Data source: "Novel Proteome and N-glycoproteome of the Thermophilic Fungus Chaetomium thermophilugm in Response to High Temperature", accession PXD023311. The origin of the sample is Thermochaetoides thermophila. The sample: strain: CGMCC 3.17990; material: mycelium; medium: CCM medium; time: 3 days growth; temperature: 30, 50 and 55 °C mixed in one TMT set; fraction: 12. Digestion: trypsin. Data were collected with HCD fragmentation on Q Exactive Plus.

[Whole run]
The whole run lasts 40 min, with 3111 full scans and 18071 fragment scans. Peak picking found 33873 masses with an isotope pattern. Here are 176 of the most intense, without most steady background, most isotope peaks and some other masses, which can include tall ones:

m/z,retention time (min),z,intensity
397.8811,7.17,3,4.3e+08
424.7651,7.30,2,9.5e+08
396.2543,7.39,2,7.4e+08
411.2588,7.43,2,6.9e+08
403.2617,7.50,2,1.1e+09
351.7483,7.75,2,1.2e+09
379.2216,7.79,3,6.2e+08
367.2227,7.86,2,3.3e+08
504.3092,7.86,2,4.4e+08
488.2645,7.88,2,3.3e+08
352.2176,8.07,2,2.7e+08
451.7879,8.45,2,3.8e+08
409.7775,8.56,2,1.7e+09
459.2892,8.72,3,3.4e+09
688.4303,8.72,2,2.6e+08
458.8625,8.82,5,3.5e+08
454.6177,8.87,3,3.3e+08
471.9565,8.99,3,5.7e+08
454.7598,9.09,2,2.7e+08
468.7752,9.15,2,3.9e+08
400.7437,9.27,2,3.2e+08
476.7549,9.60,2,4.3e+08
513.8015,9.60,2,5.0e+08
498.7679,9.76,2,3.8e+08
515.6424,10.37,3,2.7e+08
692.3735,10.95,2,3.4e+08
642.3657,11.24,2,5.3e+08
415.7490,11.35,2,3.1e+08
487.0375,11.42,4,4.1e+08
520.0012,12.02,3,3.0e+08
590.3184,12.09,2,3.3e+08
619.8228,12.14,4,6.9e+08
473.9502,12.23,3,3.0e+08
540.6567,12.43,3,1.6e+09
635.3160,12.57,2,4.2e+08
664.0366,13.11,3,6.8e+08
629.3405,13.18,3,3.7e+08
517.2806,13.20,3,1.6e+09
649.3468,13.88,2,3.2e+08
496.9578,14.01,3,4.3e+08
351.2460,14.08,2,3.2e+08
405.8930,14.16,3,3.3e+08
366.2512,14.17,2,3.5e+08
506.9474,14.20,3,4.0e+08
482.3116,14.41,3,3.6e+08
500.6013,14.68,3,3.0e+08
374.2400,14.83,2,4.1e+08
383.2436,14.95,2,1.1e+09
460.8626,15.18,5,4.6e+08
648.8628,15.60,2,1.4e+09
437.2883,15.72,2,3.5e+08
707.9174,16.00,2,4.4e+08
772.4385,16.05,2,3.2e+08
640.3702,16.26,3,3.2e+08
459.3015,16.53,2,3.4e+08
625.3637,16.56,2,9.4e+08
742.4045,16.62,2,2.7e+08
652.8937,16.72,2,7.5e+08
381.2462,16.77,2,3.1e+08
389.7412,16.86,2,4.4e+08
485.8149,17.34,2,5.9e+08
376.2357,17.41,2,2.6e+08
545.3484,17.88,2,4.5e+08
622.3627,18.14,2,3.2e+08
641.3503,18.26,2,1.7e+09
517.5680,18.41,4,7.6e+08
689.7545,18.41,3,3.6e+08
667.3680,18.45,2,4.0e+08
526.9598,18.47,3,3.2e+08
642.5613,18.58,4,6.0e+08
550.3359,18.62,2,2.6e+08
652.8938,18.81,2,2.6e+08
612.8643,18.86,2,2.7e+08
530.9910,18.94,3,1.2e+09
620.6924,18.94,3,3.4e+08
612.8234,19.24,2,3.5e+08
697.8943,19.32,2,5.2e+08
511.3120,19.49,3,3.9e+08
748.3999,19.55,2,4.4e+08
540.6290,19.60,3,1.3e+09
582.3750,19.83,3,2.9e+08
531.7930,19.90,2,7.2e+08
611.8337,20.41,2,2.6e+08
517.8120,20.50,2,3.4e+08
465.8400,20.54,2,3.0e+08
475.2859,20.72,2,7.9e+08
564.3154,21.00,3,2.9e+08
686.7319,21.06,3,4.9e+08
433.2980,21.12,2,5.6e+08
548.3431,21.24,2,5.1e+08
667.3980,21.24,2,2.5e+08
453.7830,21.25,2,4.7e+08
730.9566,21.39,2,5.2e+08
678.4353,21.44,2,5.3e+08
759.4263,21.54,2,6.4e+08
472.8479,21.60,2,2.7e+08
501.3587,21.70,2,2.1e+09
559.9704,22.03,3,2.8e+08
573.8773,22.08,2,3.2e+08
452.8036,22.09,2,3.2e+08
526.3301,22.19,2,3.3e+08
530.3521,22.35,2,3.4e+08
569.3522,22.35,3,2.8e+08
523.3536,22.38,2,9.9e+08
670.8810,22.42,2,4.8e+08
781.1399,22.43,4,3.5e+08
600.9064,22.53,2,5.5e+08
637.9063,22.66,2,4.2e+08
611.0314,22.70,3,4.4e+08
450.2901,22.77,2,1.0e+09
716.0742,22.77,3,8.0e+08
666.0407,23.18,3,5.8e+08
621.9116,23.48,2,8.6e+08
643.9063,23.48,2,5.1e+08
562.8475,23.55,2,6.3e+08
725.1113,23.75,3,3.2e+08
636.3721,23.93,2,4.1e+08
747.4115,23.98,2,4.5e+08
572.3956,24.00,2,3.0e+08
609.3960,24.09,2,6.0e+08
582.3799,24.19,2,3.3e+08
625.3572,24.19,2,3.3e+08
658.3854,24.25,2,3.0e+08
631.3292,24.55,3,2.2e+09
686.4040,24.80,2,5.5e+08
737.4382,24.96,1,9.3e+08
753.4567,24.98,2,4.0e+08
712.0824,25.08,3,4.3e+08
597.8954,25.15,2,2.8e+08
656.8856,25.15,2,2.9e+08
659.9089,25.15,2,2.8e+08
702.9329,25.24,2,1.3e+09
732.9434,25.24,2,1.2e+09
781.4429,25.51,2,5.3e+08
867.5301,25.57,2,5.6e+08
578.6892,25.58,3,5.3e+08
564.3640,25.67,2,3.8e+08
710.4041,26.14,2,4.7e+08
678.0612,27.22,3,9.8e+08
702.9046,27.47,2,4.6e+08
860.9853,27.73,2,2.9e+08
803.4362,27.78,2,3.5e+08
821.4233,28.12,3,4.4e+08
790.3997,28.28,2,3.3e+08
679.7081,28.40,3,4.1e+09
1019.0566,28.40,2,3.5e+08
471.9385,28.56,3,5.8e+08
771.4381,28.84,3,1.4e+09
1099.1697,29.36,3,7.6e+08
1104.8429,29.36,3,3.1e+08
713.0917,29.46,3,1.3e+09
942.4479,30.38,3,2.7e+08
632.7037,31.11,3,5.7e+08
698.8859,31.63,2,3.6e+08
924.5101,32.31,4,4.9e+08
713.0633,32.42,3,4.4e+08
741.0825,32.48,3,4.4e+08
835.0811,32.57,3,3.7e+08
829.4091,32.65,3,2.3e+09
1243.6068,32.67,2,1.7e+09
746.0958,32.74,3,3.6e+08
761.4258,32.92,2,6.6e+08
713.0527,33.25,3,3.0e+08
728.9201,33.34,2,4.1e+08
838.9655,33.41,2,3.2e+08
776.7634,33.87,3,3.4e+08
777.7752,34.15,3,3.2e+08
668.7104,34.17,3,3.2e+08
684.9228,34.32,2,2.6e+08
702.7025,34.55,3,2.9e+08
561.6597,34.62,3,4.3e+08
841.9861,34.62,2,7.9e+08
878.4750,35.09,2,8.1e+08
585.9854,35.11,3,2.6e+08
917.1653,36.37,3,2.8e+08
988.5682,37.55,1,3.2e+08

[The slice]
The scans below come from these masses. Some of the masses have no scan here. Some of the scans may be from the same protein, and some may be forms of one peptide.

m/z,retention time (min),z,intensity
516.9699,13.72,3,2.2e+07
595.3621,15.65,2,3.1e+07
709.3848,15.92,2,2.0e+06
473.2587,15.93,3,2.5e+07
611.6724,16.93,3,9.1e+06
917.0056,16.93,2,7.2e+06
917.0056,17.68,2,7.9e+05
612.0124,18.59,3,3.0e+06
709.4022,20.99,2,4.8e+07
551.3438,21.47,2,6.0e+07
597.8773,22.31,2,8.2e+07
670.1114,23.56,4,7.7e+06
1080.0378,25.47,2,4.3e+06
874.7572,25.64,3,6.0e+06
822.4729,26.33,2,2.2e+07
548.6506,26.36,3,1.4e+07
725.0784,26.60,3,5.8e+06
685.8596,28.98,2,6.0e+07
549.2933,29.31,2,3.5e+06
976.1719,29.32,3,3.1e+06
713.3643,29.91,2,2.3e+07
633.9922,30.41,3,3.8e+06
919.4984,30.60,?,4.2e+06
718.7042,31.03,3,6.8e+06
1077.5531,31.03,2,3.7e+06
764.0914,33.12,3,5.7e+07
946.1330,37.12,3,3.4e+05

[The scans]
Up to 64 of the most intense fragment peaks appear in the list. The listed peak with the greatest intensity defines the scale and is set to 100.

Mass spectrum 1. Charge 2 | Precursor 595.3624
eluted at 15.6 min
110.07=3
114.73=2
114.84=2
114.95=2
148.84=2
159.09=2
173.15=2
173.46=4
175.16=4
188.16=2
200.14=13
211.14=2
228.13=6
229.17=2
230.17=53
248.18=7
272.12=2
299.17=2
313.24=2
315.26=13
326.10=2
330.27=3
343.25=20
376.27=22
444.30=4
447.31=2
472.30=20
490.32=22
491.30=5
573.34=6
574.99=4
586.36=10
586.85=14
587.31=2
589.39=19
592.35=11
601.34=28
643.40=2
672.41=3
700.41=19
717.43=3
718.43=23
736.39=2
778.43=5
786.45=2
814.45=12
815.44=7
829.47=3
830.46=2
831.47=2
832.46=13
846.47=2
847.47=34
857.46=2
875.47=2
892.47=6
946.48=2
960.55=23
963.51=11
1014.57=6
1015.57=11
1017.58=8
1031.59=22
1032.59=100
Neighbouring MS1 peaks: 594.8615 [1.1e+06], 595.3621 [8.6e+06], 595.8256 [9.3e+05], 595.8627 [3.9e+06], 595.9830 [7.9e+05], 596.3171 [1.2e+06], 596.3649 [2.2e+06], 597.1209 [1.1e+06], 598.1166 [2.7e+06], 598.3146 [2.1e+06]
ID: [+229.1629]-IEEAAAK[+229.1629] 0.80; alternatively [+229.1629]-LEEAAAK[+229.1629] 0.10
Leucine and isoleucine cannot be told apart here.
From: GMP synthase [glutamine-hydrolyzing] (CTHT_0036600, G0S7K1, Chaetomium thermophilum)
Fragments explained for the leading candidate: [(230.17, "tag ion"), (272.12, "internal-EAA"), (315.26, "a1"), (343.25, "b1"), (376.27, "y1"), (444.30, "a2"), (447.31, "y2"), (472.30, "b2"), (573.34, "a3"), (586.36, "p-18^2"), (586.85, "p-17^2"), (589.39, "y4"), (601.34, "b3"), (718.43, "y5"), (786.45, "a6"), (814.45, "b6"), (829.47, "y6-18"), (847.47, "y6")]

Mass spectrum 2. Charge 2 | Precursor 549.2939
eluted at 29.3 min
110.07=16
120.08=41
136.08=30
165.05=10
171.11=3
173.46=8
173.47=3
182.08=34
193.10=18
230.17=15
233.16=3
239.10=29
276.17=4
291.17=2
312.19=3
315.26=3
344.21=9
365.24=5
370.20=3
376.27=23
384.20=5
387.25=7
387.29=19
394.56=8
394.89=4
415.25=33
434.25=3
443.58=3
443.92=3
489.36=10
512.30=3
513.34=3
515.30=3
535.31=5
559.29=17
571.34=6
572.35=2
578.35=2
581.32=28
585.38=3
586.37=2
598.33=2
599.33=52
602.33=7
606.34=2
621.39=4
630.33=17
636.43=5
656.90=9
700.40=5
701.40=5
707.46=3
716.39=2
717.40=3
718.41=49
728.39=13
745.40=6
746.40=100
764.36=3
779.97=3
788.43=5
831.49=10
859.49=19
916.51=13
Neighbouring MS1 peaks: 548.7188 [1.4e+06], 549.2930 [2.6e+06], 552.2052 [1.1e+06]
ID: [+229.1629]-NAPSFLGY 0.99
From: Fe2OG dioxygenase domain-containing protein (CTHT_0058300, G0SCS9, Chaetomium thermophilum)
Peaks accounted for: [(120.08, "immonium F"), (136.08, "immonium Y"), (171.11, "internal-LG"), (182.08, "y1"), (230.17, "tag ion"), (239.10, "y2"), (344.21, "b1"), (387.25, "a2"), (415.25, "b2"), (512.30, "b3"), (571.34, "a4"), (581.32, "b4-18"), (599.33, "b4"), (718.41, "a5"), (728.39, "b5-18"), (746.40, "b5"), (831.49, "a6"), (859.49, "b6"), (916.51, "b7")]

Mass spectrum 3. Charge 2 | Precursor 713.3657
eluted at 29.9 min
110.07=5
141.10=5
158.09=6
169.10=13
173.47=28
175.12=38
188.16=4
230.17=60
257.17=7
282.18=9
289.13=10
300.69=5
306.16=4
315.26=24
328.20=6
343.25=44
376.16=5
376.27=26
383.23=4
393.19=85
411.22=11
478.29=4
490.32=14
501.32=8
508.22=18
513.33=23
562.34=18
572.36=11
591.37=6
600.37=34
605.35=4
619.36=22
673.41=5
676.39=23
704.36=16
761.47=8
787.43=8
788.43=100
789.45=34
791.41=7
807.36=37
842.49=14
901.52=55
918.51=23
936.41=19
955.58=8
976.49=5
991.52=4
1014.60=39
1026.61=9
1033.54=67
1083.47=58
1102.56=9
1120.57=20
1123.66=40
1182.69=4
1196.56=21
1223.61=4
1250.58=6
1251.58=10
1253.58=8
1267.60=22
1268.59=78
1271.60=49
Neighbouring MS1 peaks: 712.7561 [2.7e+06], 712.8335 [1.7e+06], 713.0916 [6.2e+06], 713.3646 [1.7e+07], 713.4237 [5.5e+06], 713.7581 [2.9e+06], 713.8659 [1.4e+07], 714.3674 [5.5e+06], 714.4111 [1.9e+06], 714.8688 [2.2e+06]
ID: [+229.1629]-LFEGIEDSMR 0.99
From: GMP synthase [glutamine-hydrolyzing] (CTHT_0036600, G0S7K1, Chaetomium thermophilum)
Peaks accounted for: [(158.09, "y1-17"), (175.12, "y1"), (230.17, "tag ion"), (289.13, "y2-17"), (306.16, "y2"), (315.26, "a1"), (343.25, "b1"), (376.16, "y3-17"), (393.19, "y3"), (490.32, "b2"), (508.22, "y4"), (591.37, "a3"), (619.36, "b3"), (676.39, "b4"), (704.36, "p-18^2"), (807.36, "y7"), (918.51, "b6"), (936.41, "y8"), (1033.54, "b7"), (1083.47, "y9"), (1102.56, "b8-18"), (1120.57, "b8")]
Probably mixed in: [+229.1629]-ISAATDIIPALEISHK[+229.1629] (3+, m/z 713.09): y1 376.27, b3 501.32, y2 513.33, b4 572.36, y3 600.37, b5 673.41, b6 788.43, y5 842.49, b7 901.52, y6 955.58, b8 1014.60, y7 1026.61, y8 1123.66, b10 1182.69

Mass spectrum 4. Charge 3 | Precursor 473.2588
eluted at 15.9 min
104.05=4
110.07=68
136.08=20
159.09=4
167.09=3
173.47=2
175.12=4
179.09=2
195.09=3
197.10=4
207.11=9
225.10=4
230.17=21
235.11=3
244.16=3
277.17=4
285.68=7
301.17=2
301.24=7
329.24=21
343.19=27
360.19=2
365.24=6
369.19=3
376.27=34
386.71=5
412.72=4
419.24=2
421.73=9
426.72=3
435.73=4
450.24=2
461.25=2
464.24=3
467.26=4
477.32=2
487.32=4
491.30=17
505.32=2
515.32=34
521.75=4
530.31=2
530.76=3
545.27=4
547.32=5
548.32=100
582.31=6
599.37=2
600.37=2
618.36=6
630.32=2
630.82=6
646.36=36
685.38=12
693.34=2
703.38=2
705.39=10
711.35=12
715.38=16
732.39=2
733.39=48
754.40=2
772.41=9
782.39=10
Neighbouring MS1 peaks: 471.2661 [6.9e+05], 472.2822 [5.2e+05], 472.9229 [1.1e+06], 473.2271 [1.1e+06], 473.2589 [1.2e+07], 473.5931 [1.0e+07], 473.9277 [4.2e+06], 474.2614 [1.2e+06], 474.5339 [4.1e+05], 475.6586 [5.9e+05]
ID: [+229.1629]-VWMSHGDK[+229.1629] 0.99
From: GMP synthase [glutamine-hydrolyzing] (CTHT_0036600, G0S7K1, Chaetomium thermophilum)
Peaks accounted for: [(104.05, "immonium M"), (110.07, "immonium H"), (159.09, "immonium W"), (167.09, "internal-HG-28"), (195.09, "internal-HG"), (197.10, "internal-SH-28"), (225.10, "internal-SH"), (230.17, "tag ion"), (301.24, "a1"), (329.24, "b1"), (343.19, "y4^2"), (376.27, "y1"), (386.71, "y5^2"), (426.72, "b5-18^2"), (435.73, "b5^2"), (464.24, "b6^2"), (467.26, "p-18^3"), (487.32, "a2"), (491.30, "y2"), (515.32, "b2"), (521.75, "b7^2"), (530.31, "y3-18"), (545.27, "y7^2"), (548.32, "y3"), (618.36, "a3"), (646.36, "b3"), (685.38, "y4"), (705.39, "a4"), (715.38, "b4-18"), (733.39, "b4"), (754.40, "y5-18"), (772.41, "y5")]

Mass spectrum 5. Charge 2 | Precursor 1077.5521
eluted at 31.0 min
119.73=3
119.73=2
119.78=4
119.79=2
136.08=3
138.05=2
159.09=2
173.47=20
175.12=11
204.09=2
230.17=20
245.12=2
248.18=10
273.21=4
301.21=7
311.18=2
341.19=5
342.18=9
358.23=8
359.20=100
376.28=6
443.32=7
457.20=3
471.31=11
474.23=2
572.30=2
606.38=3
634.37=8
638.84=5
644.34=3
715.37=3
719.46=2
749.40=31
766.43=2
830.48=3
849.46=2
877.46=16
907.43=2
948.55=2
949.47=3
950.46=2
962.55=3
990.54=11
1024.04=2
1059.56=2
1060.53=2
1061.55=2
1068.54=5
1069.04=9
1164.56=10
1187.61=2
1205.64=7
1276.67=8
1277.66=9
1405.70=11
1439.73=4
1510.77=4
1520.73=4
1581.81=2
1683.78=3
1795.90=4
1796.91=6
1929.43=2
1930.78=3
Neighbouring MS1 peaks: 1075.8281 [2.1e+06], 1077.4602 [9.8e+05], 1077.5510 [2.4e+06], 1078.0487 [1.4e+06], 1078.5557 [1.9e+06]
ID: [+229.1629]-AGLYDQISQAYAAVDPSR 0.99
From: GMP synthase [glutamine-hydrolyzing] (CTHT_0036600, G0S7K1, Chaetomium thermophilum)
Peaks accounted for: [(136.08, "immonium Y"), (175.12, "y1"), (230.17, "tag ion"), (245.12, "y2-17"), (273.21, "a1"), (301.21, "b1"), (341.19, "y3-18"), (342.18, "y3-17"), (358.23, "b2"), (359.20, "y3"), (443.32, "a3"), (457.20, "y4-17"), (471.31, "b3"), (474.23, "y4"), (606.38, "a4"), (634.37, "b4"), (644.34, "y6"), (715.37, "y7"), (749.40, "b5"), (849.46, "a6"), (877.46, "b6"), (949.47, "y9"), (962.55, "a7"), (990.54, "b7"), (1059.56, "b8-18"), (1068.54, "p-18^2"), (1069.04, "p-17^2"), (1164.56, "y11"), (1187.61, "b9-18"), (1205.64, "b9"), (1276.67, "b10"), (1277.66, "y12"), (1405.70, "y13"), (1439.73, "b11"), (1510.77, "b12"), (1520.73, "y14"), (1581.81, "b13"), (1683.78, "y15"), (1795.90, "b15"), (1796.91, "b15+i")]

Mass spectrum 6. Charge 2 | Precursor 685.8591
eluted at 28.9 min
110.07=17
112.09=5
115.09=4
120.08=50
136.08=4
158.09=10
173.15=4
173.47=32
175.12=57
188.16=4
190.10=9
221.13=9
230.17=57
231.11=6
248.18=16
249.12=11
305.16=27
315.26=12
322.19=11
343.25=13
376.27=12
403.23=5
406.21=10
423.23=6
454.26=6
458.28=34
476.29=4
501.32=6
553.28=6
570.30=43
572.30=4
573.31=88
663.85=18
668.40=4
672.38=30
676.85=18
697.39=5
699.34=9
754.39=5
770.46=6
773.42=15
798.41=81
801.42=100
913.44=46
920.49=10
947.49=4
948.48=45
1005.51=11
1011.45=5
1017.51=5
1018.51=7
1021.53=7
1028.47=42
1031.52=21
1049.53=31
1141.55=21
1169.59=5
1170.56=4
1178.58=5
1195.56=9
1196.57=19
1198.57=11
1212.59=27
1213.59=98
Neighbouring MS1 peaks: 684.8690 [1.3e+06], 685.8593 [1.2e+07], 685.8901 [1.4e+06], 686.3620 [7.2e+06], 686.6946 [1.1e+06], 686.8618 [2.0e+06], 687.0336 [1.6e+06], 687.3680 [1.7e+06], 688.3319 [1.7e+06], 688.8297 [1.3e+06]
ID: [+229.1629]-LDDVEFTFR 0.99
From: Fe2OG dioxygenase domain-containing protein (CTHT_0058300, G0SCS9, Chaetomium thermophilum)
Peaks accounted for: [(112.09, "immonium R-17"), (120.08, "immonium F"), (158.09, "y1-17"), (175.12, "y1"), (221.13, "internal-FT-28"), (230.17, "tag ion"), (231.11, "internal-FT-18"), (249.12, "internal-FT"), (305.16, "y2-17"), (315.26, "a1"), (322.19, "y2"), (343.25, "b1"), (406.21, "y3-17"), (423.23, "y3"), (458.28, "b2"), (553.28, "y4-17"), (570.30, "y4"), (573.31, "b3"), (672.38, "b4"), (676.85, "p-18^2"), (699.34, "y5"), (773.42, "a5"), (798.41, "y6"), (801.42, "b5"), (913.44, "y7"), (920.49, "a6"), (948.48, "b6"), (1011.45, "y8-17"), (1021.53, "a7"), (1028.47, "y8"), (1031.52, "b7-18"), (1049.53, "b7")]

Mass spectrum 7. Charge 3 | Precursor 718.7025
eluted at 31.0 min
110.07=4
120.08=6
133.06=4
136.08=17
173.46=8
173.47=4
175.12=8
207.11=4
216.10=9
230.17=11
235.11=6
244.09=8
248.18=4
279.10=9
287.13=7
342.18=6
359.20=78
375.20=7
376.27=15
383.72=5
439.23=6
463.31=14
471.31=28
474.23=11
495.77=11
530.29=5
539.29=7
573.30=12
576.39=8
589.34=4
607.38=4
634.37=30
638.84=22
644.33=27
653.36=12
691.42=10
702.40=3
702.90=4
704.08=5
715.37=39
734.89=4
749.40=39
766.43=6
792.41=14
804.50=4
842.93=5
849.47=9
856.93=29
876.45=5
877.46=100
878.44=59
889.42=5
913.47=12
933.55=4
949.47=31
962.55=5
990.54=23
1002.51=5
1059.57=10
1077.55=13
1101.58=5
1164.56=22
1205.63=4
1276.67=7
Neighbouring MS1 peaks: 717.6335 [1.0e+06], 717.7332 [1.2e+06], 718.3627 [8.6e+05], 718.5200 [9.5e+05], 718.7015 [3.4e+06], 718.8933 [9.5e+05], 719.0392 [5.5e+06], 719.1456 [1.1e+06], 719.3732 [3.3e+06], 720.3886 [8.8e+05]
The same neutral mass as scan 5, at another charge and at about the same time. Shared peaks include that scan's b10, y1, y3, y4, y6, y7, y9 and y11.
ID: [+229.1629]-AGLYDQISQAYAAVDPSR 0.99
From: GMP synthase [glutamine-hydrolyzing] (CTHT_0036600, G0S7K1, Chaetomium thermophilum)
Peaks accounted for: [(136.08, "immonium Y"), (175.12, "y1"), (207.11, "internal-AY-28"), (216.10, "internal-SQ"), (230.17, "tag ion"), (235.11, "internal-AY"), (244.09, "internal-DQ"), (279.10, "internal-YD"), (287.13, "internal-SQA"), (342.18, "y3-17"), (359.20, "y3"), (471.31, "b3"), (474.23, "y4"), (573.30, "y5"), (634.37, "b4"), (644.33, "y6"), (715.37, "y7"), (749.40, "b5"), (849.47, "a6"), (877.46, "b6"), (878.44, "y8"), (949.47, "y9"), (962.55, "a7"), (990.54, "b7"), (1059.57, "b8-18"), (1077.55, "p^2"), (1164.56, "y11"), (1205.63, "b9"), (1276.67, "b10")]

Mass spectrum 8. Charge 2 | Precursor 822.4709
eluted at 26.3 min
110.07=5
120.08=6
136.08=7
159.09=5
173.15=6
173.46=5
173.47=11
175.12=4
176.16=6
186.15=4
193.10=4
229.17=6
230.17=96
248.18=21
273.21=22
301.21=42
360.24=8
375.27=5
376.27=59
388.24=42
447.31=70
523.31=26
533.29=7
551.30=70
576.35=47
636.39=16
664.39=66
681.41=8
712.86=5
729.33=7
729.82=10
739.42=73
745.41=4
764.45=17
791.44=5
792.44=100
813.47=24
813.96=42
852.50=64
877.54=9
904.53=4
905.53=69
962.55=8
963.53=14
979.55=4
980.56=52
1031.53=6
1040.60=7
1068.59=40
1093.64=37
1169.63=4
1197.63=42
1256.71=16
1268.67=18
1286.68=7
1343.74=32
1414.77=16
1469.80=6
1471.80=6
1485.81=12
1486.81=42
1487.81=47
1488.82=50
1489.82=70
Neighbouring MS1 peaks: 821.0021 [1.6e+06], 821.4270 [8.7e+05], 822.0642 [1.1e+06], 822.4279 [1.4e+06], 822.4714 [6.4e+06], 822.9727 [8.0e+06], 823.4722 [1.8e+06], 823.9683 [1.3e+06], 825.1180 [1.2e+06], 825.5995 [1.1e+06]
ID: [+229.1629]-ASYLQLYEAK[+229.1629] 0.99
From: Fe2OG dioxygenase domain-containing protein (CTHT_0064990, G0SG45, Chaetomium thermophilum)
Peaks accounted for: [(136.08, "immonium Y"), (230.17, "tag ion"), (273.21, "a1"), (301.21, "b1"), (360.24, "a2"), (376.27, "y1"), (388.24, "b2"), (447.31, "y2"), (523.31, "a3"), (533.29, "b3-18"), (551.30, "b3"), (576.35, "y3"), (636.39, "a4"), (664.39, "b4"), (739.42, "y4"), (764.45, "a5"), (792.44, "b5"), (813.47, "p-18^2"), (813.96, "p-17^2"), (852.50, "y5"), (877.54, "a6"), (905.53, "b6"), (962.55, "y6-18"), (963.53, "y6-17"), (980.56, "y6"), (1040.60, "a7"), (1068.59, "b7"), (1093.64, "y7"), (1169.63, "a8"), (1197.63, "b8"), (1256.71, "y8"), (1268.67, "b9"), (1343.74, "y9")]

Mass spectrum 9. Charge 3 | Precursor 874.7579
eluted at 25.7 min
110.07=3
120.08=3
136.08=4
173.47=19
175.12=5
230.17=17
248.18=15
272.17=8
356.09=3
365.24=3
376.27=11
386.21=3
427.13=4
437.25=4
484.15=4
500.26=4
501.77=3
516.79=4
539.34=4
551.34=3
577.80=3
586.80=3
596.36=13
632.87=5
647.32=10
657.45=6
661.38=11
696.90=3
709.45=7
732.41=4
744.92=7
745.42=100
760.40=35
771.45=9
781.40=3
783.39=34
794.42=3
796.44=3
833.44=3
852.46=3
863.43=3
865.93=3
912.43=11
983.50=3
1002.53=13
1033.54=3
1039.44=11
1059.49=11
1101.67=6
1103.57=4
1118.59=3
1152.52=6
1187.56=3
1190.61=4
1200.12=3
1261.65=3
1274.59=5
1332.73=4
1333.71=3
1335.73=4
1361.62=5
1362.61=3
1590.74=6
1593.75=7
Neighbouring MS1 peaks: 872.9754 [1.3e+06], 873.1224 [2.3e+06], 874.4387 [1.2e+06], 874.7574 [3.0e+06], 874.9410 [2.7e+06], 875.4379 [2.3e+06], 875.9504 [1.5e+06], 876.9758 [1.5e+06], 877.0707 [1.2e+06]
ID: [+229.1629]-EGSSGLIETSASSQFEPWNNPR 0.99
From: Heterokaryon incompatibility protein HET-C-like protein (CTHT_0006940, G0RYJ7, Chaetomium thermophilum)
Peaks accounted for: [(120.08, "immonium F"), (175.12, "y1"), (230.17, "tag ion"), (272.17, "y2"), (386.21, "y3"), (500.26, "y4"), (647.32, "b5"), (732.41, "a6"), (760.40, "b6"), (783.39, "y6"), (912.43, "y7"), (1002.53, "b8"), (1059.49, "y8"), (1103.57, "b9"), (1187.56, "y9"), (1190.61, "b10"), (1261.65, "b11"), (1274.59, "y10"), (1361.62, "y11")]

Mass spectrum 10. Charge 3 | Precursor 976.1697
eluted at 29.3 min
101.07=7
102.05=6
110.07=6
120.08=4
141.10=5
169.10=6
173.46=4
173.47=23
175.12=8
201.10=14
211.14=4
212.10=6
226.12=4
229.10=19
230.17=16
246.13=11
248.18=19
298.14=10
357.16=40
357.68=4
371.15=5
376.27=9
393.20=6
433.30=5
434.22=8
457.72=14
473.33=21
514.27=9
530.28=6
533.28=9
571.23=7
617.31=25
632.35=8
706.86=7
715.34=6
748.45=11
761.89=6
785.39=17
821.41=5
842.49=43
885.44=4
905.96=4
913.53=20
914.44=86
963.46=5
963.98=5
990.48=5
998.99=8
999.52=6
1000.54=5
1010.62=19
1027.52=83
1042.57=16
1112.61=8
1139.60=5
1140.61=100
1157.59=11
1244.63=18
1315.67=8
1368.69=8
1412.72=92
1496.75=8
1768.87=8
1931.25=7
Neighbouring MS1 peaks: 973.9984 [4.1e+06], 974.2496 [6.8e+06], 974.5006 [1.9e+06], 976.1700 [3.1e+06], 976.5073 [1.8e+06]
ID: [+229.1629]-EGNSPAELLPM[+15.9949]QPASDEAPIVVVC[+57.0215]R via the M+2 peak 0.90
From: Adenylyltransferase and sulfurtransferase uba4 (uba4, G0SC54, Chaetomium thermophilum)
Peaks accounted for: [(101.07, "immonium Q"), (102.05, "immonium E"), (141.10, "internal-PA-28"), (169.10, "internal-PA"), (175.12, "y1"), (211.14, "internal-LP"), (226.12, "internal-QP"), (230.17, "tag ion"), (298.14, "internal-PAE"), (371.15, "internal-PASD"), (434.22, "y3"), (530.28, "b3"), (533.28, "y4"), (571.23, "internal-PASDEA"), (617.31, "b4"), (632.35, "y5"), (706.86, "y13^2"), (761.89, "y14-18^2"), (785.39, "b6"), (842.49, "y7"), (913.53, "y8"), (914.44, "b7"), (1027.52, "b8"), (1042.57, "y9"), (1112.61, "a9"), (1140.61, "b9"), (1157.59, "y10"), (1244.63, "y11"), (1315.67, "y12"), (1412.72, "y13")]

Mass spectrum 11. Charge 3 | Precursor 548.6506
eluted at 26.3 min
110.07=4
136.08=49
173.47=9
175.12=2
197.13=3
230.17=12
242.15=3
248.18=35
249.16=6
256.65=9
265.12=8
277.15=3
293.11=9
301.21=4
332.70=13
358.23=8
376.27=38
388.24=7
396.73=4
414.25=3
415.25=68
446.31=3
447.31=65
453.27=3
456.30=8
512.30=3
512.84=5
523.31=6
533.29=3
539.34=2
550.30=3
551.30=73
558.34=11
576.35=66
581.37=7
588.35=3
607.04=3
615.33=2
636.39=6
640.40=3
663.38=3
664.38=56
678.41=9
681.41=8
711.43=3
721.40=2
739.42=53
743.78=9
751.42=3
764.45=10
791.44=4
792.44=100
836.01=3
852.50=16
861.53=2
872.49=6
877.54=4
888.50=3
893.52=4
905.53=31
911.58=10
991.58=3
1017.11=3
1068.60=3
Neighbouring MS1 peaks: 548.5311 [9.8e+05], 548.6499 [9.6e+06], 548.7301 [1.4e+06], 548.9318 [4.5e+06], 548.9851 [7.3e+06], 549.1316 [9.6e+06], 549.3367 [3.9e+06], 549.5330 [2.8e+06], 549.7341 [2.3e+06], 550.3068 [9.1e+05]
The same neutral mass as scan 8, at another charge and at about the same time. The peaks in common include that scan's b4, b5, b6, y1, y2, y3, y4 and y5.
ID: [+229.1629]-ASYLQLYEAK[+229.1629] 0.99
From: Fe2OG dioxygenase domain-containing protein (CTHT_0064990, G0SG45, Chaetomium thermophilum)
Peaks accounted for: [(136.08, "immonium Y"), (230.17, "tag ion"), (242.15, "internal-LQ"), (249.16, "internal-YL-28"), (265.12, "internal-YE-28"), (277.15, "internal-YL"), (293.11, "internal-YE"), (301.21, "b1"), (376.27, "y1"), (388.24, "b2"), (447.31, "y2"), (523.31, "a3"), (533.29, "b3-18"), (551.30, "b3"), (558.34, "y3-18"), (576.35, "y3"), (636.39, "a4"), (664.38, "b4"), (721.40, "y4-18"), (739.42, "y4"), (764.45, "a5"), (792.44, "b5"), (852.50, "y5"), (877.54, "a6"), (888.50, "b6-17"), (905.53, "b6")]

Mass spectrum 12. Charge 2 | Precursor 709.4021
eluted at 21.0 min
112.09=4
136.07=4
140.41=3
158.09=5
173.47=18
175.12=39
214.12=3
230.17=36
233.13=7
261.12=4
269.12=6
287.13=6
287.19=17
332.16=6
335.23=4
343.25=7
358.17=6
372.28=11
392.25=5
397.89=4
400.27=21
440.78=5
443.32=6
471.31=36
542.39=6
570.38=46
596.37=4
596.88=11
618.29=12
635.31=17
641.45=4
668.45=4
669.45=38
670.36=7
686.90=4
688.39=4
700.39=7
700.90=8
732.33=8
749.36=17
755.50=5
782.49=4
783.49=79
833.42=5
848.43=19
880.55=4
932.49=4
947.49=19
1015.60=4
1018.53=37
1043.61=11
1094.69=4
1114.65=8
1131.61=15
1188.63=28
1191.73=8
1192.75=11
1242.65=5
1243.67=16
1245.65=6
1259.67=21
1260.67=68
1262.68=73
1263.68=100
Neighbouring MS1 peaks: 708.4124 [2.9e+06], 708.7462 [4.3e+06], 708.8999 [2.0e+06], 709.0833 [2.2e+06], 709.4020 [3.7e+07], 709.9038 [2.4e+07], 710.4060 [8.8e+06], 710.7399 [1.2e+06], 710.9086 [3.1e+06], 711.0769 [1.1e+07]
ID: [+229.1629]-GLAVVNPYAER 0.99
From: Fe2OG dioxygenase domain-containing protein (CTHT_0064990, G0SG45, Chaetomium thermophilum)
Peaks accounted for: [(112.09, "immonium R-17"), (136.07, "immonium Y"), (158.09, "y1-17"), (175.12, "y1"), (214.12, "internal-VN"), (230.17, "tag ion"), (233.13, "internal-PY-28"), (261.12, "internal-PY"), (287.13, "y2-17"), (287.19, "b1"), (332.16, "internal-PYA"), (358.17, "y3-17"), (372.28, "a2"), (400.27, "b2"), (443.32, "a3"), (471.31, "b3"), (542.39, "a4"), (570.38, "b4"), (618.29, "y5-17"), (635.31, "y5"), (641.45, "a5"), (669.45, "b5"), (700.39, "p-18^2"), (700.90, "p-17^2"), (732.33, "y6-17"), (749.36, "y6"), (755.50, "a6"), (783.49, "b6"), (848.43, "y7"), (880.55, "b7"), (947.49, "y8"), (1018.53, "y9"), (1043.61, "b8"), (1114.65, "b9"), (1131.61, "y10")]

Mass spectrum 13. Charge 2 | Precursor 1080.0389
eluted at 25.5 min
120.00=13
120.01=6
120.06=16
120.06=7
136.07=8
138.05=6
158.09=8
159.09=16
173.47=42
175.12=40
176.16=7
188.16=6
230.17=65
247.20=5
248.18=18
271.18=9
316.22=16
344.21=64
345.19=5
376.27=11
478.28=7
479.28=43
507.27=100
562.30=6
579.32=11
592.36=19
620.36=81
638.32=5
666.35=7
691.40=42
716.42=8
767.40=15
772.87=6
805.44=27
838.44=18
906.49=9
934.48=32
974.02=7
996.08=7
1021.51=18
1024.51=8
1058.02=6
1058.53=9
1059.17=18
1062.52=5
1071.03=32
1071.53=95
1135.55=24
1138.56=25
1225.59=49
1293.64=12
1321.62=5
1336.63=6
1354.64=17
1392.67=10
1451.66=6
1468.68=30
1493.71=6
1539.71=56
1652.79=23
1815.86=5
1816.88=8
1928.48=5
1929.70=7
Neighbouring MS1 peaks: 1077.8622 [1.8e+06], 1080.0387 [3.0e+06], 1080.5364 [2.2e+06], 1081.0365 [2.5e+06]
ID: [+229.1629]-NYIANESGGWATSAGYLR 0.99
From: Heterokaryon incompatibility protein HET-C-like protein (CTHT_0006940, G0RYJ7, Chaetomium thermophilum)
Peaks accounted for: [(136.07, "immonium Y"), (158.09, "y1-17"), (159.09, "immonium W"), (175.12, "y1"), (230.17, "tag ion"), (271.18, "y2-17"), (316.22, "a1"), (344.21, "b1"), (479.28, "a2"), (507.27, "b2"), (562.30, "y5-17"), (579.32, "y5"), (592.36, "a3"), (620.36, "b3"), (666.35, "y6"), (691.40, "b4"), (767.40, "y7"), (805.44, "b5"), (838.44, "y8"), (906.49, "a6"), (934.48, "b6"), (1021.51, "b7"), (1024.51, "y9"), (1071.03, "p-18^2"), (1071.53, "p-17^2"), (1135.55, "b9"), (1138.56, "y11"), (1225.59, "y12"), (1293.64, "a10"), (1321.62, "b10"), (1336.63, "y13-18"), (1354.64, "y13"), (1392.67, "b11"), (1451.66, "y14-17"), (1468.68, "y14"), (1493.71, "b12"), (1539.71, "y15"), (1652.79, "y16"), (1815.86, "y17"), (1816.88, "y17+i")]

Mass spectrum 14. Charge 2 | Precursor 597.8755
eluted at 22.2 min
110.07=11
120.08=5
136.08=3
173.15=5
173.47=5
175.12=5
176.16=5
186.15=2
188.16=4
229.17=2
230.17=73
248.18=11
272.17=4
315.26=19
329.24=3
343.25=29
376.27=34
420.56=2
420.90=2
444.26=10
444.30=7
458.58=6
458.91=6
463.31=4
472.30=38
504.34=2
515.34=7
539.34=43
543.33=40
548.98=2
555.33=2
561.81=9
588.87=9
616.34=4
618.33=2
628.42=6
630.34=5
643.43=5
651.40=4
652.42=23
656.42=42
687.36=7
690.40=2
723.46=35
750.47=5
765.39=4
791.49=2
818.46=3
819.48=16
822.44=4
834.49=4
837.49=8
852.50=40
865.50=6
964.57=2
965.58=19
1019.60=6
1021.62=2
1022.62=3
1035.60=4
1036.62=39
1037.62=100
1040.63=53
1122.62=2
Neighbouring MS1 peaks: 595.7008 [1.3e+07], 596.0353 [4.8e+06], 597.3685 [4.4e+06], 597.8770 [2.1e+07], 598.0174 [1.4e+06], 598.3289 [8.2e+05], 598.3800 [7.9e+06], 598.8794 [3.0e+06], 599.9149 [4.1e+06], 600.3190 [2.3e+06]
ID: no peptide assigned

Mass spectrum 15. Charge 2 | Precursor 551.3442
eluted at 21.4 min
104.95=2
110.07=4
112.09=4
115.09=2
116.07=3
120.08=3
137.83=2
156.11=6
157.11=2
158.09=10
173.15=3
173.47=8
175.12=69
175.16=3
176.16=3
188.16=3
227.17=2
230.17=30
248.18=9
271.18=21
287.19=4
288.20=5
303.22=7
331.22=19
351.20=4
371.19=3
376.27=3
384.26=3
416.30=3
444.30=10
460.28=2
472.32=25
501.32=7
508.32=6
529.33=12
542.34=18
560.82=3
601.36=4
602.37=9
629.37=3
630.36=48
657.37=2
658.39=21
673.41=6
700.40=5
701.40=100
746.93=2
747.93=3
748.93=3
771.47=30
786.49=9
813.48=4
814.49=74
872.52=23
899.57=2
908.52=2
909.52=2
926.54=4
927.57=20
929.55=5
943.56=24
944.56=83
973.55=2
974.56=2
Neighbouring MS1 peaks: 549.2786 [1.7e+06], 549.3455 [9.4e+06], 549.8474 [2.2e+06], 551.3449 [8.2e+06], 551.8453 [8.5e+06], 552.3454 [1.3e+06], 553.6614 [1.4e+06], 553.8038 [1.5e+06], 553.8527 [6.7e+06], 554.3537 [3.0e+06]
ID: [+229.1629]-TLGEAILR 0.99
From: Fe2OG dioxygenase domain-containing protein (CTHT_0058300, G0SCS9, Chaetomium thermophilum)
Peaks accounted for: [(112.09, "immonium R-17"), (157.11, "y1-18"), (158.09, "y1-17"), (175.12, "y1"), (227.17, "internal-IL"), (230.17, "tag ion"), (271.18, "y2-17"), (288.20, "y2"), (303.22, "a1"), (331.22, "b1"), (371.19, "internal-LGEA"), (384.26, "y3-17"), (416.30, "a2"), (444.30, "b2"), (472.32, "y4"), (501.32, "b3"), (542.34, "p-18^2"), (601.36, "y5"), (602.37, "a4"), (630.36, "b4"), (658.39, "y6"), (673.41, "a5"), (701.40, "b5"), (771.47, "y7"), (786.49, "a6"), (814.49, "b6"), (899.57, "a7"), (927.57, "b7")]

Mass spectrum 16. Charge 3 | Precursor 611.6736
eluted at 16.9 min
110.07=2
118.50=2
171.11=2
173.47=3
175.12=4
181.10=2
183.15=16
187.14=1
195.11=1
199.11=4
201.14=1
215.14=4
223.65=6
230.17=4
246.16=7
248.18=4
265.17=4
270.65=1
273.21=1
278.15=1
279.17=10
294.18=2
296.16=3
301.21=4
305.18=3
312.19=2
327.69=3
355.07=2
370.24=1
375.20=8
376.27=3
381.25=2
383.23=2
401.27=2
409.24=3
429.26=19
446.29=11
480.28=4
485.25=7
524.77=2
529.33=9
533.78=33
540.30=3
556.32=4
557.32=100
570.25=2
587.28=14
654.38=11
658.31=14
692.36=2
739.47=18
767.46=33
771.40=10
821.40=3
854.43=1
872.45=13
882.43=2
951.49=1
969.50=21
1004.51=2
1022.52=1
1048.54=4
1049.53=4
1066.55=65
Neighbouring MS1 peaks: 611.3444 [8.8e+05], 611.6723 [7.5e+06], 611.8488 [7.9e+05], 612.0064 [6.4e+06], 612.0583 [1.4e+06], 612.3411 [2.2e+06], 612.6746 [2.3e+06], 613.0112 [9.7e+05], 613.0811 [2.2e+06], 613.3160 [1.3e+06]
ID: [+229.1629]-AQQPIPPTIAPDEAR 0.99
From: Fe2OG dioxygenase domain-containing protein (CTHT_0064990, G0SG45, Chaetomium thermophilum)
Peaks accounted for: [(171.11, "internal-PT-28"), (175.12, "y1"), (181.10, "internal-PT-18"), (187.14, "internal-TI-28"), (195.11, "internal-PP"), (199.11, "internal-PT"), (215.14, "internal-TI"), (230.17, "tag ion"), (246.16, "y2"), (273.21, "a1"), (278.15, "internal-PPT-18"), (294.18, "internal-PTI-18"), (296.16, "internal-PPT"), (301.21, "b1"), (312.19, "internal-PTI"), (375.20, "y3"), (383.23, "internal-PTIA"), (401.27, "a2"), (409.24, "internal-IPPT"), (429.26, "b2"), (480.28, "internal-PPTIA"), (485.25, "y9^2"), (524.77, "y10-18^2"), (529.33, "a3"), (533.78, "y10^2"), (540.30, "b3-17"), (557.32, "b3"), (570.25, "y5-17"), (587.28, "y5"), (654.38, "b4"), (658.31, "y6"), (739.47, "a5"), (767.46, "b5"), (771.40, "y7"), (854.43, "y8-18"), (872.45, "y8"), (951.49, "y9-18"), (969.50, "y9"), (1048.54, "y10-18"), (1049.53, "y10-17"), (1066.55, "y10")]

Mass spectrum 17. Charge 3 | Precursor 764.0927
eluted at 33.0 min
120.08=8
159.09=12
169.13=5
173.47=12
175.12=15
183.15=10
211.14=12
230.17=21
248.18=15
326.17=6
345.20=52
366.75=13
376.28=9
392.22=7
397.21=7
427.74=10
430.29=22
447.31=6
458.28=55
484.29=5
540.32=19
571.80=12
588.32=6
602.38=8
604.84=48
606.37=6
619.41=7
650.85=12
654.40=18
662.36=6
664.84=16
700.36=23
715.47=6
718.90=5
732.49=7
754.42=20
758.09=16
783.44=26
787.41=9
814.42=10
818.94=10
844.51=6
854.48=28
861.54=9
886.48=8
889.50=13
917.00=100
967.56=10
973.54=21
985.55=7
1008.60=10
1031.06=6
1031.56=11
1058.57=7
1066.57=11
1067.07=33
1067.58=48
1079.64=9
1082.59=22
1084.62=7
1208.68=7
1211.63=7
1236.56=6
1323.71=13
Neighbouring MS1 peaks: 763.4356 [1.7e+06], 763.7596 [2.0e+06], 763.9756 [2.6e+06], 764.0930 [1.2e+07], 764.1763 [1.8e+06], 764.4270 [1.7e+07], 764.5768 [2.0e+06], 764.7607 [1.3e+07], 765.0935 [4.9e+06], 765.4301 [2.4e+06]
ID: [+229.1629]-DIPVEAIDEAFEISK[+229.1629]R 0.99
From: Fe2OG dioxygenase domain-containing protein (CTHT_0064990, G0SG45, Chaetomium thermophilum)
Peaks accounted for: [(120.08, "immonium F"), (175.12, "y1"), (183.15, "internal-IP-28"), (211.14, "internal-IP"), (230.17, "tag ion"), (326.17, "internal-PVE"), (345.20, "b1"), (366.75, "y4^2"), (397.21, "internal-PVEA"), (430.29, "a2"), (458.28, "b2"), (540.32, "y7^2"), (602.38, "y3-17"), (604.84, "y8^2"), (619.41, "y3"), (654.40, "b4"), (662.36, "y9^2"), (715.47, "y4-17"), (718.90, "y10^2"), (732.49, "y4"), (754.42, "y11^2"), (758.09, "p-18^3"), (783.44, "b5"), (818.94, "y12^2"), (844.51, "y5-17"), (854.48, "b6"), (861.54, "y5"), (917.00, "y14^2"), (967.56, "b7"), (973.54, "y15^2"), (1008.60, "y6"), (1058.57, "b15^2"), (1079.64, "y7"), (1082.59, "b8"), (1208.68, "y8"), (1211.63, "b9"), (1323.71, "y9")]

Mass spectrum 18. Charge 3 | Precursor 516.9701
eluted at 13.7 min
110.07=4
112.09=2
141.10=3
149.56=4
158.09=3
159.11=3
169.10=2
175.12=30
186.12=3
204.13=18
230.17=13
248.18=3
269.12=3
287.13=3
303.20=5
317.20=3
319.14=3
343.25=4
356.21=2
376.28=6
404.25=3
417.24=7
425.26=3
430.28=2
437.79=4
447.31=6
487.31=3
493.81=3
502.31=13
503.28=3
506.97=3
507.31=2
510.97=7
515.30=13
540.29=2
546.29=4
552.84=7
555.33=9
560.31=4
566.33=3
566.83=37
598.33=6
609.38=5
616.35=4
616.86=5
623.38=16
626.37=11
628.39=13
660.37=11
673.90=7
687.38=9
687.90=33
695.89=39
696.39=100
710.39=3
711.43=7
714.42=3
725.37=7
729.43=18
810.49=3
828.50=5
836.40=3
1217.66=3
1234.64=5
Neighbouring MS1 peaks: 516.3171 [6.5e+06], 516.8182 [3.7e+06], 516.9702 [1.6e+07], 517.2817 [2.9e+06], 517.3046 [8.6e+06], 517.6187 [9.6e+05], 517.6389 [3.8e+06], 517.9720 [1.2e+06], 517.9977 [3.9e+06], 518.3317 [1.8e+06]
ID: [+229.1629]-SLSK[+229.1629]EEIER 0.99
From: Adenylyltransferase and sulfurtransferase uba4 (uba4, G0SC54, Chaetomium thermophilum)
Peaks accounted for: [(112.09, "immonium R-17"), (158.09, "y1-17"), (175.12, "y1"), (230.17, "tag ion"), (287.13, "y2-17"), (317.20, "b1"), (417.24, "y3"), (430.28, "b2"), (437.79, "b4^2"), (502.31, "b5^2"), (510.97, "p-18^3"), (546.29, "y4"), (560.31, "y7^2"), (566.83, "b6^2"), (616.35, "internal-K[+229.1629]EE"), (616.86, "y8^2"), (623.38, "b7^2"), (687.90, "b8^2"), (729.43, "internal-K[+229.1629]EEI")]
Probably mixed in: [+229.1629]-LPDAAQGQDHLR (3+, m/z 517.28): y3 425.26, y4 540.29, b3 555.33, b4 626.37, y6 725.37

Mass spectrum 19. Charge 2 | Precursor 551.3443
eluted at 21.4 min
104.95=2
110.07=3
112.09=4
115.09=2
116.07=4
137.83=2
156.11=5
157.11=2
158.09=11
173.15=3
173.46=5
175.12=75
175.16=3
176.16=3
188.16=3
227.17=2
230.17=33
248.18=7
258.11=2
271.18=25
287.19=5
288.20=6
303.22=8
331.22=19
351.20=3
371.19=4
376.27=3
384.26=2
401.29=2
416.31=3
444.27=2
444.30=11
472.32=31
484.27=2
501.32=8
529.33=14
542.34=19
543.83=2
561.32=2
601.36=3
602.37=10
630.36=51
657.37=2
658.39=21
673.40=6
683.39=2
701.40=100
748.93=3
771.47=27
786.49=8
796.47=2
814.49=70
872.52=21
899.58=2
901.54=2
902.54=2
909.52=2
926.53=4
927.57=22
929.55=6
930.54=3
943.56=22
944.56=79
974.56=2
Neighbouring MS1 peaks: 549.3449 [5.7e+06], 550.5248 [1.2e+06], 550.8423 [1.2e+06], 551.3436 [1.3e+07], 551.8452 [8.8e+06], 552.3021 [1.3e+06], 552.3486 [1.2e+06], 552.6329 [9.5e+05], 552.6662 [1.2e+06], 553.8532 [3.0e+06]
Same precursor as scan 15 and at about the same time. Recurring here: scan 15's b6, b7, y1, y2, y4, y5, y6 and y7.
ID: [+229.1629]-TLGEAILR 0.99
From: Fe2OG dioxygenase domain-containing protein (CTHT_0058300, G0SCS9, Chaetomium thermophilum)
Peaks accounted for: [(112.09, "immonium R-17"), (157.11, "y1-18"), (158.09, "y1-17"), (175.12, "y1"), (227.17, "internal-IL"), (230.17, "tag ion"), (258.11, "internal-GEA"), (271.18, "y2-17"), (288.20, "y2"), (303.22, "a1"), (331.22, "b1"), (371.19, "internal-LGEA"), (384.26, "y3-17"), (401.29, "y3"), (416.31, "a2"), (444.30, "b2"), (472.32, "y4"), (501.32, "b3"), (542.34, "p-18^2"), (601.36, "y5"), (602.37, "a4"), (630.36, "b4"), (658.39, "y6"), (673.40, "a5"), (683.39, "b5-18"), (701.40, "b5"), (771.47, "y7"), (786.49, "a6"), (796.47, "b6-18"), (814.49, "b6"), (899.58, "a7"), (927.57, "b7")]

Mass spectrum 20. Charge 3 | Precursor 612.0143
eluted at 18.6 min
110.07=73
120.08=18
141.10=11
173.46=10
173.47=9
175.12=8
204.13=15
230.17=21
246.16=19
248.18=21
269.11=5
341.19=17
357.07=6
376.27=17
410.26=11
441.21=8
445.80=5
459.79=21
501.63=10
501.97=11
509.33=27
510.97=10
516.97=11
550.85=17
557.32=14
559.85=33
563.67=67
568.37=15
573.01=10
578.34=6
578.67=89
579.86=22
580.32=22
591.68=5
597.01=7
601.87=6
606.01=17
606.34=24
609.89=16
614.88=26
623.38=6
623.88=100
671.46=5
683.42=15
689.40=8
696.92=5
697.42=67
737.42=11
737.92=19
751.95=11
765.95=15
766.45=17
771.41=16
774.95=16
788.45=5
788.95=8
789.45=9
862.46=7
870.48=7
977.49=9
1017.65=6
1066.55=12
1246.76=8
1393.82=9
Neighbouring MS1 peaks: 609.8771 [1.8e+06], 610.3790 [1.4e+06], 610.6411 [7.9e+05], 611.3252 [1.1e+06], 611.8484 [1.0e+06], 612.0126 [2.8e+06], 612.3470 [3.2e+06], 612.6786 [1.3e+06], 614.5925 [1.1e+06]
ID: [+229.1629]-AQQPIPPTIAPDEAR via the M+1 peak 0.45; alternatively [+229.1629]-PDNDK[+229.1629]TNTNK[+229.1629] 0.05
More than one sequence is compatible with the scan.
From: Fe2OG dioxygenase domain-containing protein (CTHT_0064990, G0SG45, Chaetomium thermophilum), if the peptide is right
Fragments explained for the leading candidate: [(175.12, "y1"), (230.17, "tag ion"), (246.16, "y2"), (557.32, "b3"), (1066.55, "y10")]

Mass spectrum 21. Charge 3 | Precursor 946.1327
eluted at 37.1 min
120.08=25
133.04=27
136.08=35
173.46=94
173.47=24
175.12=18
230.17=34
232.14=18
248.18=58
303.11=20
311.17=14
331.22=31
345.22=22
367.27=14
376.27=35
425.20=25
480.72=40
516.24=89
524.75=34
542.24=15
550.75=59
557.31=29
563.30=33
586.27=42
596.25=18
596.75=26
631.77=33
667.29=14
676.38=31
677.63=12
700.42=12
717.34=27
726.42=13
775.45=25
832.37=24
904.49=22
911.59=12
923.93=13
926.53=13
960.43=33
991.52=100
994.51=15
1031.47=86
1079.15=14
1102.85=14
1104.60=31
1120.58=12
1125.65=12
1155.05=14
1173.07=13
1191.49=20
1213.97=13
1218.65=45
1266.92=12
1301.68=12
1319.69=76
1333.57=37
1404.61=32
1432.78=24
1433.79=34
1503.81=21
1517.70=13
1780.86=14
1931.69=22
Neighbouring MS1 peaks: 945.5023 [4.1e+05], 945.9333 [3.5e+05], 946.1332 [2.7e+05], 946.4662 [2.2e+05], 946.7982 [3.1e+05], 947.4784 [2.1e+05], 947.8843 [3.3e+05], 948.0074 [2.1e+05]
ID: [+229.1629]-TPEC[+57.0215]DQAC[+57.0215]AAALTNLSEVLSMLGR 0.99
From: Uncharacterized protein (CTHT_0052080, G0SDK2, Chaetomium thermophilum)
Peaks accounted for: [(133.04, "immonium C(cam)"), (175.12, "y1"), (230.17, "tag ion"), (232.14, "y2"), (303.11, "internal-AC[+57.0215]A"), (331.22, "b1"), (345.22, "y3"), (557.31, "b3"), (563.30, "y5"), (676.38, "y6"), (717.34, "b4"), (775.45, "y7"), (832.37, "b5"), (904.49, "y8"), (960.43, "b6"), (991.52, "y9"), (1031.47, "b7"), (1104.60, "y10"), (1191.49, "b8"), (1218.65, "y11"), (1301.68, "y12-18"), (1319.69, "y12"), (1333.57, "b10"), (1404.61, "b11"), (1432.78, "y13"), (1433.79, "y13+i"), (1503.81, "y14"), (1517.70, "b12")]

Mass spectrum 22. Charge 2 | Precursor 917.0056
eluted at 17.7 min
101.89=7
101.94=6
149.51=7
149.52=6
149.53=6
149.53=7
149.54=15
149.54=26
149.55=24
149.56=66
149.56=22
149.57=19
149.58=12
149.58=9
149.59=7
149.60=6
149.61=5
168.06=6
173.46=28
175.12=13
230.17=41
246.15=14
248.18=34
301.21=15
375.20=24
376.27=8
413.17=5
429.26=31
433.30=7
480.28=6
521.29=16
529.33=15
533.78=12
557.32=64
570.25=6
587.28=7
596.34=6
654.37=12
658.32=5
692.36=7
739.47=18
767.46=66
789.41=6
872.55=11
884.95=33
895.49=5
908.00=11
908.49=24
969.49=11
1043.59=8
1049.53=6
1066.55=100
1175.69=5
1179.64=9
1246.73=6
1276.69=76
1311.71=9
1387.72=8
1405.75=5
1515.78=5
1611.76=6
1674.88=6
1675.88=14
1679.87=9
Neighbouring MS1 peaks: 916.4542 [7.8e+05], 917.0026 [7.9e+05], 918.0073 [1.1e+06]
Same neutral mass as scan 16, at another charge. Recurring here: that scan's y1, y2, y3, y5, y6, y9, y10 and y10^2.
ID: [+229.1629]-AQQPIPPTIAPDEAR 0.99
From: Fe2OG dioxygenase domain-containing protein (CTHT_0064990, G0SG45, Chaetomium thermophilum)
Peaks accounted for: [(175.12, "y1"), (230.17, "tag ion"), (246.15, "y2"), (301.21, "b1"), (375.20, "y3"), (413.17, "internal-APDE"), (429.26, "b2"), (480.28, "internal-PPTIA"), (529.33, "a3"), (533.78, "y10^2"), (557.32, "b3"), (570.25, "y5-17"), (587.28, "y5"), (654.37, "b4"), (658.32, "y6"), (739.47, "a5"), (767.46, "b5"), (908.00, "p-18^2"), (908.49, "p-17^2"), (969.49, "y9"), (1049.53, "y10-17"), (1066.55, "y10"), (1175.69, "b9"), (1179.64, "y11"), (1246.73, "b10"), (1276.69, "y12"), (1387.72, "y13-17"), (1515.78, "y14-17")]

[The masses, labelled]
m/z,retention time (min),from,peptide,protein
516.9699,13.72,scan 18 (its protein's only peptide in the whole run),[+229.1629]-SLSK[+229.1629]EEIER,uba4 (rests on one peptide)
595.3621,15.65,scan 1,[+229.1629]-IEEAAAK[+229.1629] (I or L uncertain),GMP synthase [glutamine-hydrolyzing] (G0S7K1)
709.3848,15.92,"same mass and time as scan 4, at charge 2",[+229.1629]-VWMSHGDK[+229.1629],GMP synthase [glutamine-hydrolyzing] (G0S7K1)
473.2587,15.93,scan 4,[+229.1629]-VWMSHGDK[+229.1629],GMP synthase [glutamine-hydrolyzing] (G0S7K1)
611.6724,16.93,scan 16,[+229.1629]-AQQPIPPTIAPDEAR,Fe2OG dioxygenase domain-containing protein (G0SG45)
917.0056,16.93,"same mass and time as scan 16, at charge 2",[+229.1629]-AQQPIPPTIAPDEAR,Fe2OG dioxygenase domain-containing protein (G0SG45)
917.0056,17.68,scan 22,[+229.1629]-AQQPIPPTIAPDEAR,Fe2OG dioxygenase domain-containing protein (G0SG45)
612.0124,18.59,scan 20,[+229.1629]-AQQPIPPTIAPDEAR via the M+1 peak (only a guess),"Fe2OG dioxygenase domain-containing protein (G0SG45), if the peptide is right"
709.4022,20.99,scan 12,[+229.1629]-GLAVVNPYAER,Fe2OG dioxygenase domain-containing protein (G0SG45)
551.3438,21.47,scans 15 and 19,[+229.1629]-TLGEAILR,Fe2OG dioxygenase domain-containing protein (G0SCS9)
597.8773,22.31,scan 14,unknown,-
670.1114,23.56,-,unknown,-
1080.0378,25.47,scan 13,[+229.1629]-NYIANESGGWATSAGYLR,Heterokaryon incompatibility protein HET-C-like protein (G0RYJ7)
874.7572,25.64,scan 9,[+229.1629]-EGSSGLIETSASSQFEPWNNPR,Heterokaryon incompatibility protein HET-C-like protein (G0RYJ7)
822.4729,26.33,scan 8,[+229.1629]-ASYLQLYEAK[+229.1629],Fe2OG dioxygenase domain-containing protein (G0SG45)
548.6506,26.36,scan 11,[+229.1629]-ASYLQLYEAK[+229.1629],Fe2OG dioxygenase domain-containing protein (G0SG45)
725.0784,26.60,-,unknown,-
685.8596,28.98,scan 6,[+229.1629]-LDDVEFTFR,Fe2OG dioxygenase domain-containing protein (G0SCS9)
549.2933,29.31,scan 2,[+229.1629]-NAPSFLGY,Fe2OG dioxygenase domain-containing protein (G0SCS9)
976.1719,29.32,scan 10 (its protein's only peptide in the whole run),[+229.1629]-EGNSPAELLPM[+15.9949]QPASDEAPIVVVC[+57.0215]R via the M+2 peak,uba4 (rests on one peptide)
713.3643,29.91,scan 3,[+229.1629]-LFEGIEDSMR,GMP synthase [glutamine-hydrolyzing] (G0S7K1)
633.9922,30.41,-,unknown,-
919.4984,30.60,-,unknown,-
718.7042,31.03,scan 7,[+229.1629]-AGLYDQISQAYAAVDPSR,GMP synthase [glutamine-hydrolyzing] (G0S7K1)
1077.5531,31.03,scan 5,[+229.1629]-AGLYDQISQAYAAVDPSR,GMP synthase [glutamine-hydrolyzing] (G0S7K1)
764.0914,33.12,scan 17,[+229.1629]-DIPVEAIDEAFEISK[+229.1629]R,Fe2OG dioxygenase domain-containing protein (G0SG45)
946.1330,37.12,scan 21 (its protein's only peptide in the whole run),[+229.1629]-TPEC[+57.0215]DQAC[+57.0215]AAALTNLSEVLSMLGR,Uncharacterized protein (G0SDK2) (rests on one peptide)

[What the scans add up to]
- Scans 1, 3, 4, 5 and 7: 4 peptides of GMP synthase [glutamine-hydrolyzing] (CTHT_0036600, G0S7K1, Chaetomium thermophilum). These scans cover residues 126-143, 324-330 and 451-468 of its 538 residues.
- Scans 2, 6, 15 and 19: 3 peptides of Fe2OG dioxygenase domain-containing protein (CTHT_0058300, G0SCS9, Chaetomium thermophilum). These scans cover residues 74-81, 318-326 and 333-340 of its 390 residues.
- Scans 8, 11, 12, 16, 17 and 22: 4 peptides of Fe2OG dioxygenase domain-containing protein (CTHT_0064990, G0SG45, Chaetomium thermophilum). These scans cover residues 43-58, 111-125, 333-343 and 374-383 of its 384 residues. Scan 20 may belong here too.
- Scans 9 and 13: 2 peptides of Heterokaryon incompatibility protein HET-C-like protein (CTHT_0006940, G0RYJ7, Chaetomium thermophilum). These scans cover residues 172-189 and 448-469 of its 764 residues.
- Scans 10 and 18: 2 peptides of Adenylyltransferase and sulfurtransferase uba4 (uba4, G0SC54, Chaetomium thermophilum). These scans cover residues 7-15 and 374-398 of its 444 residues.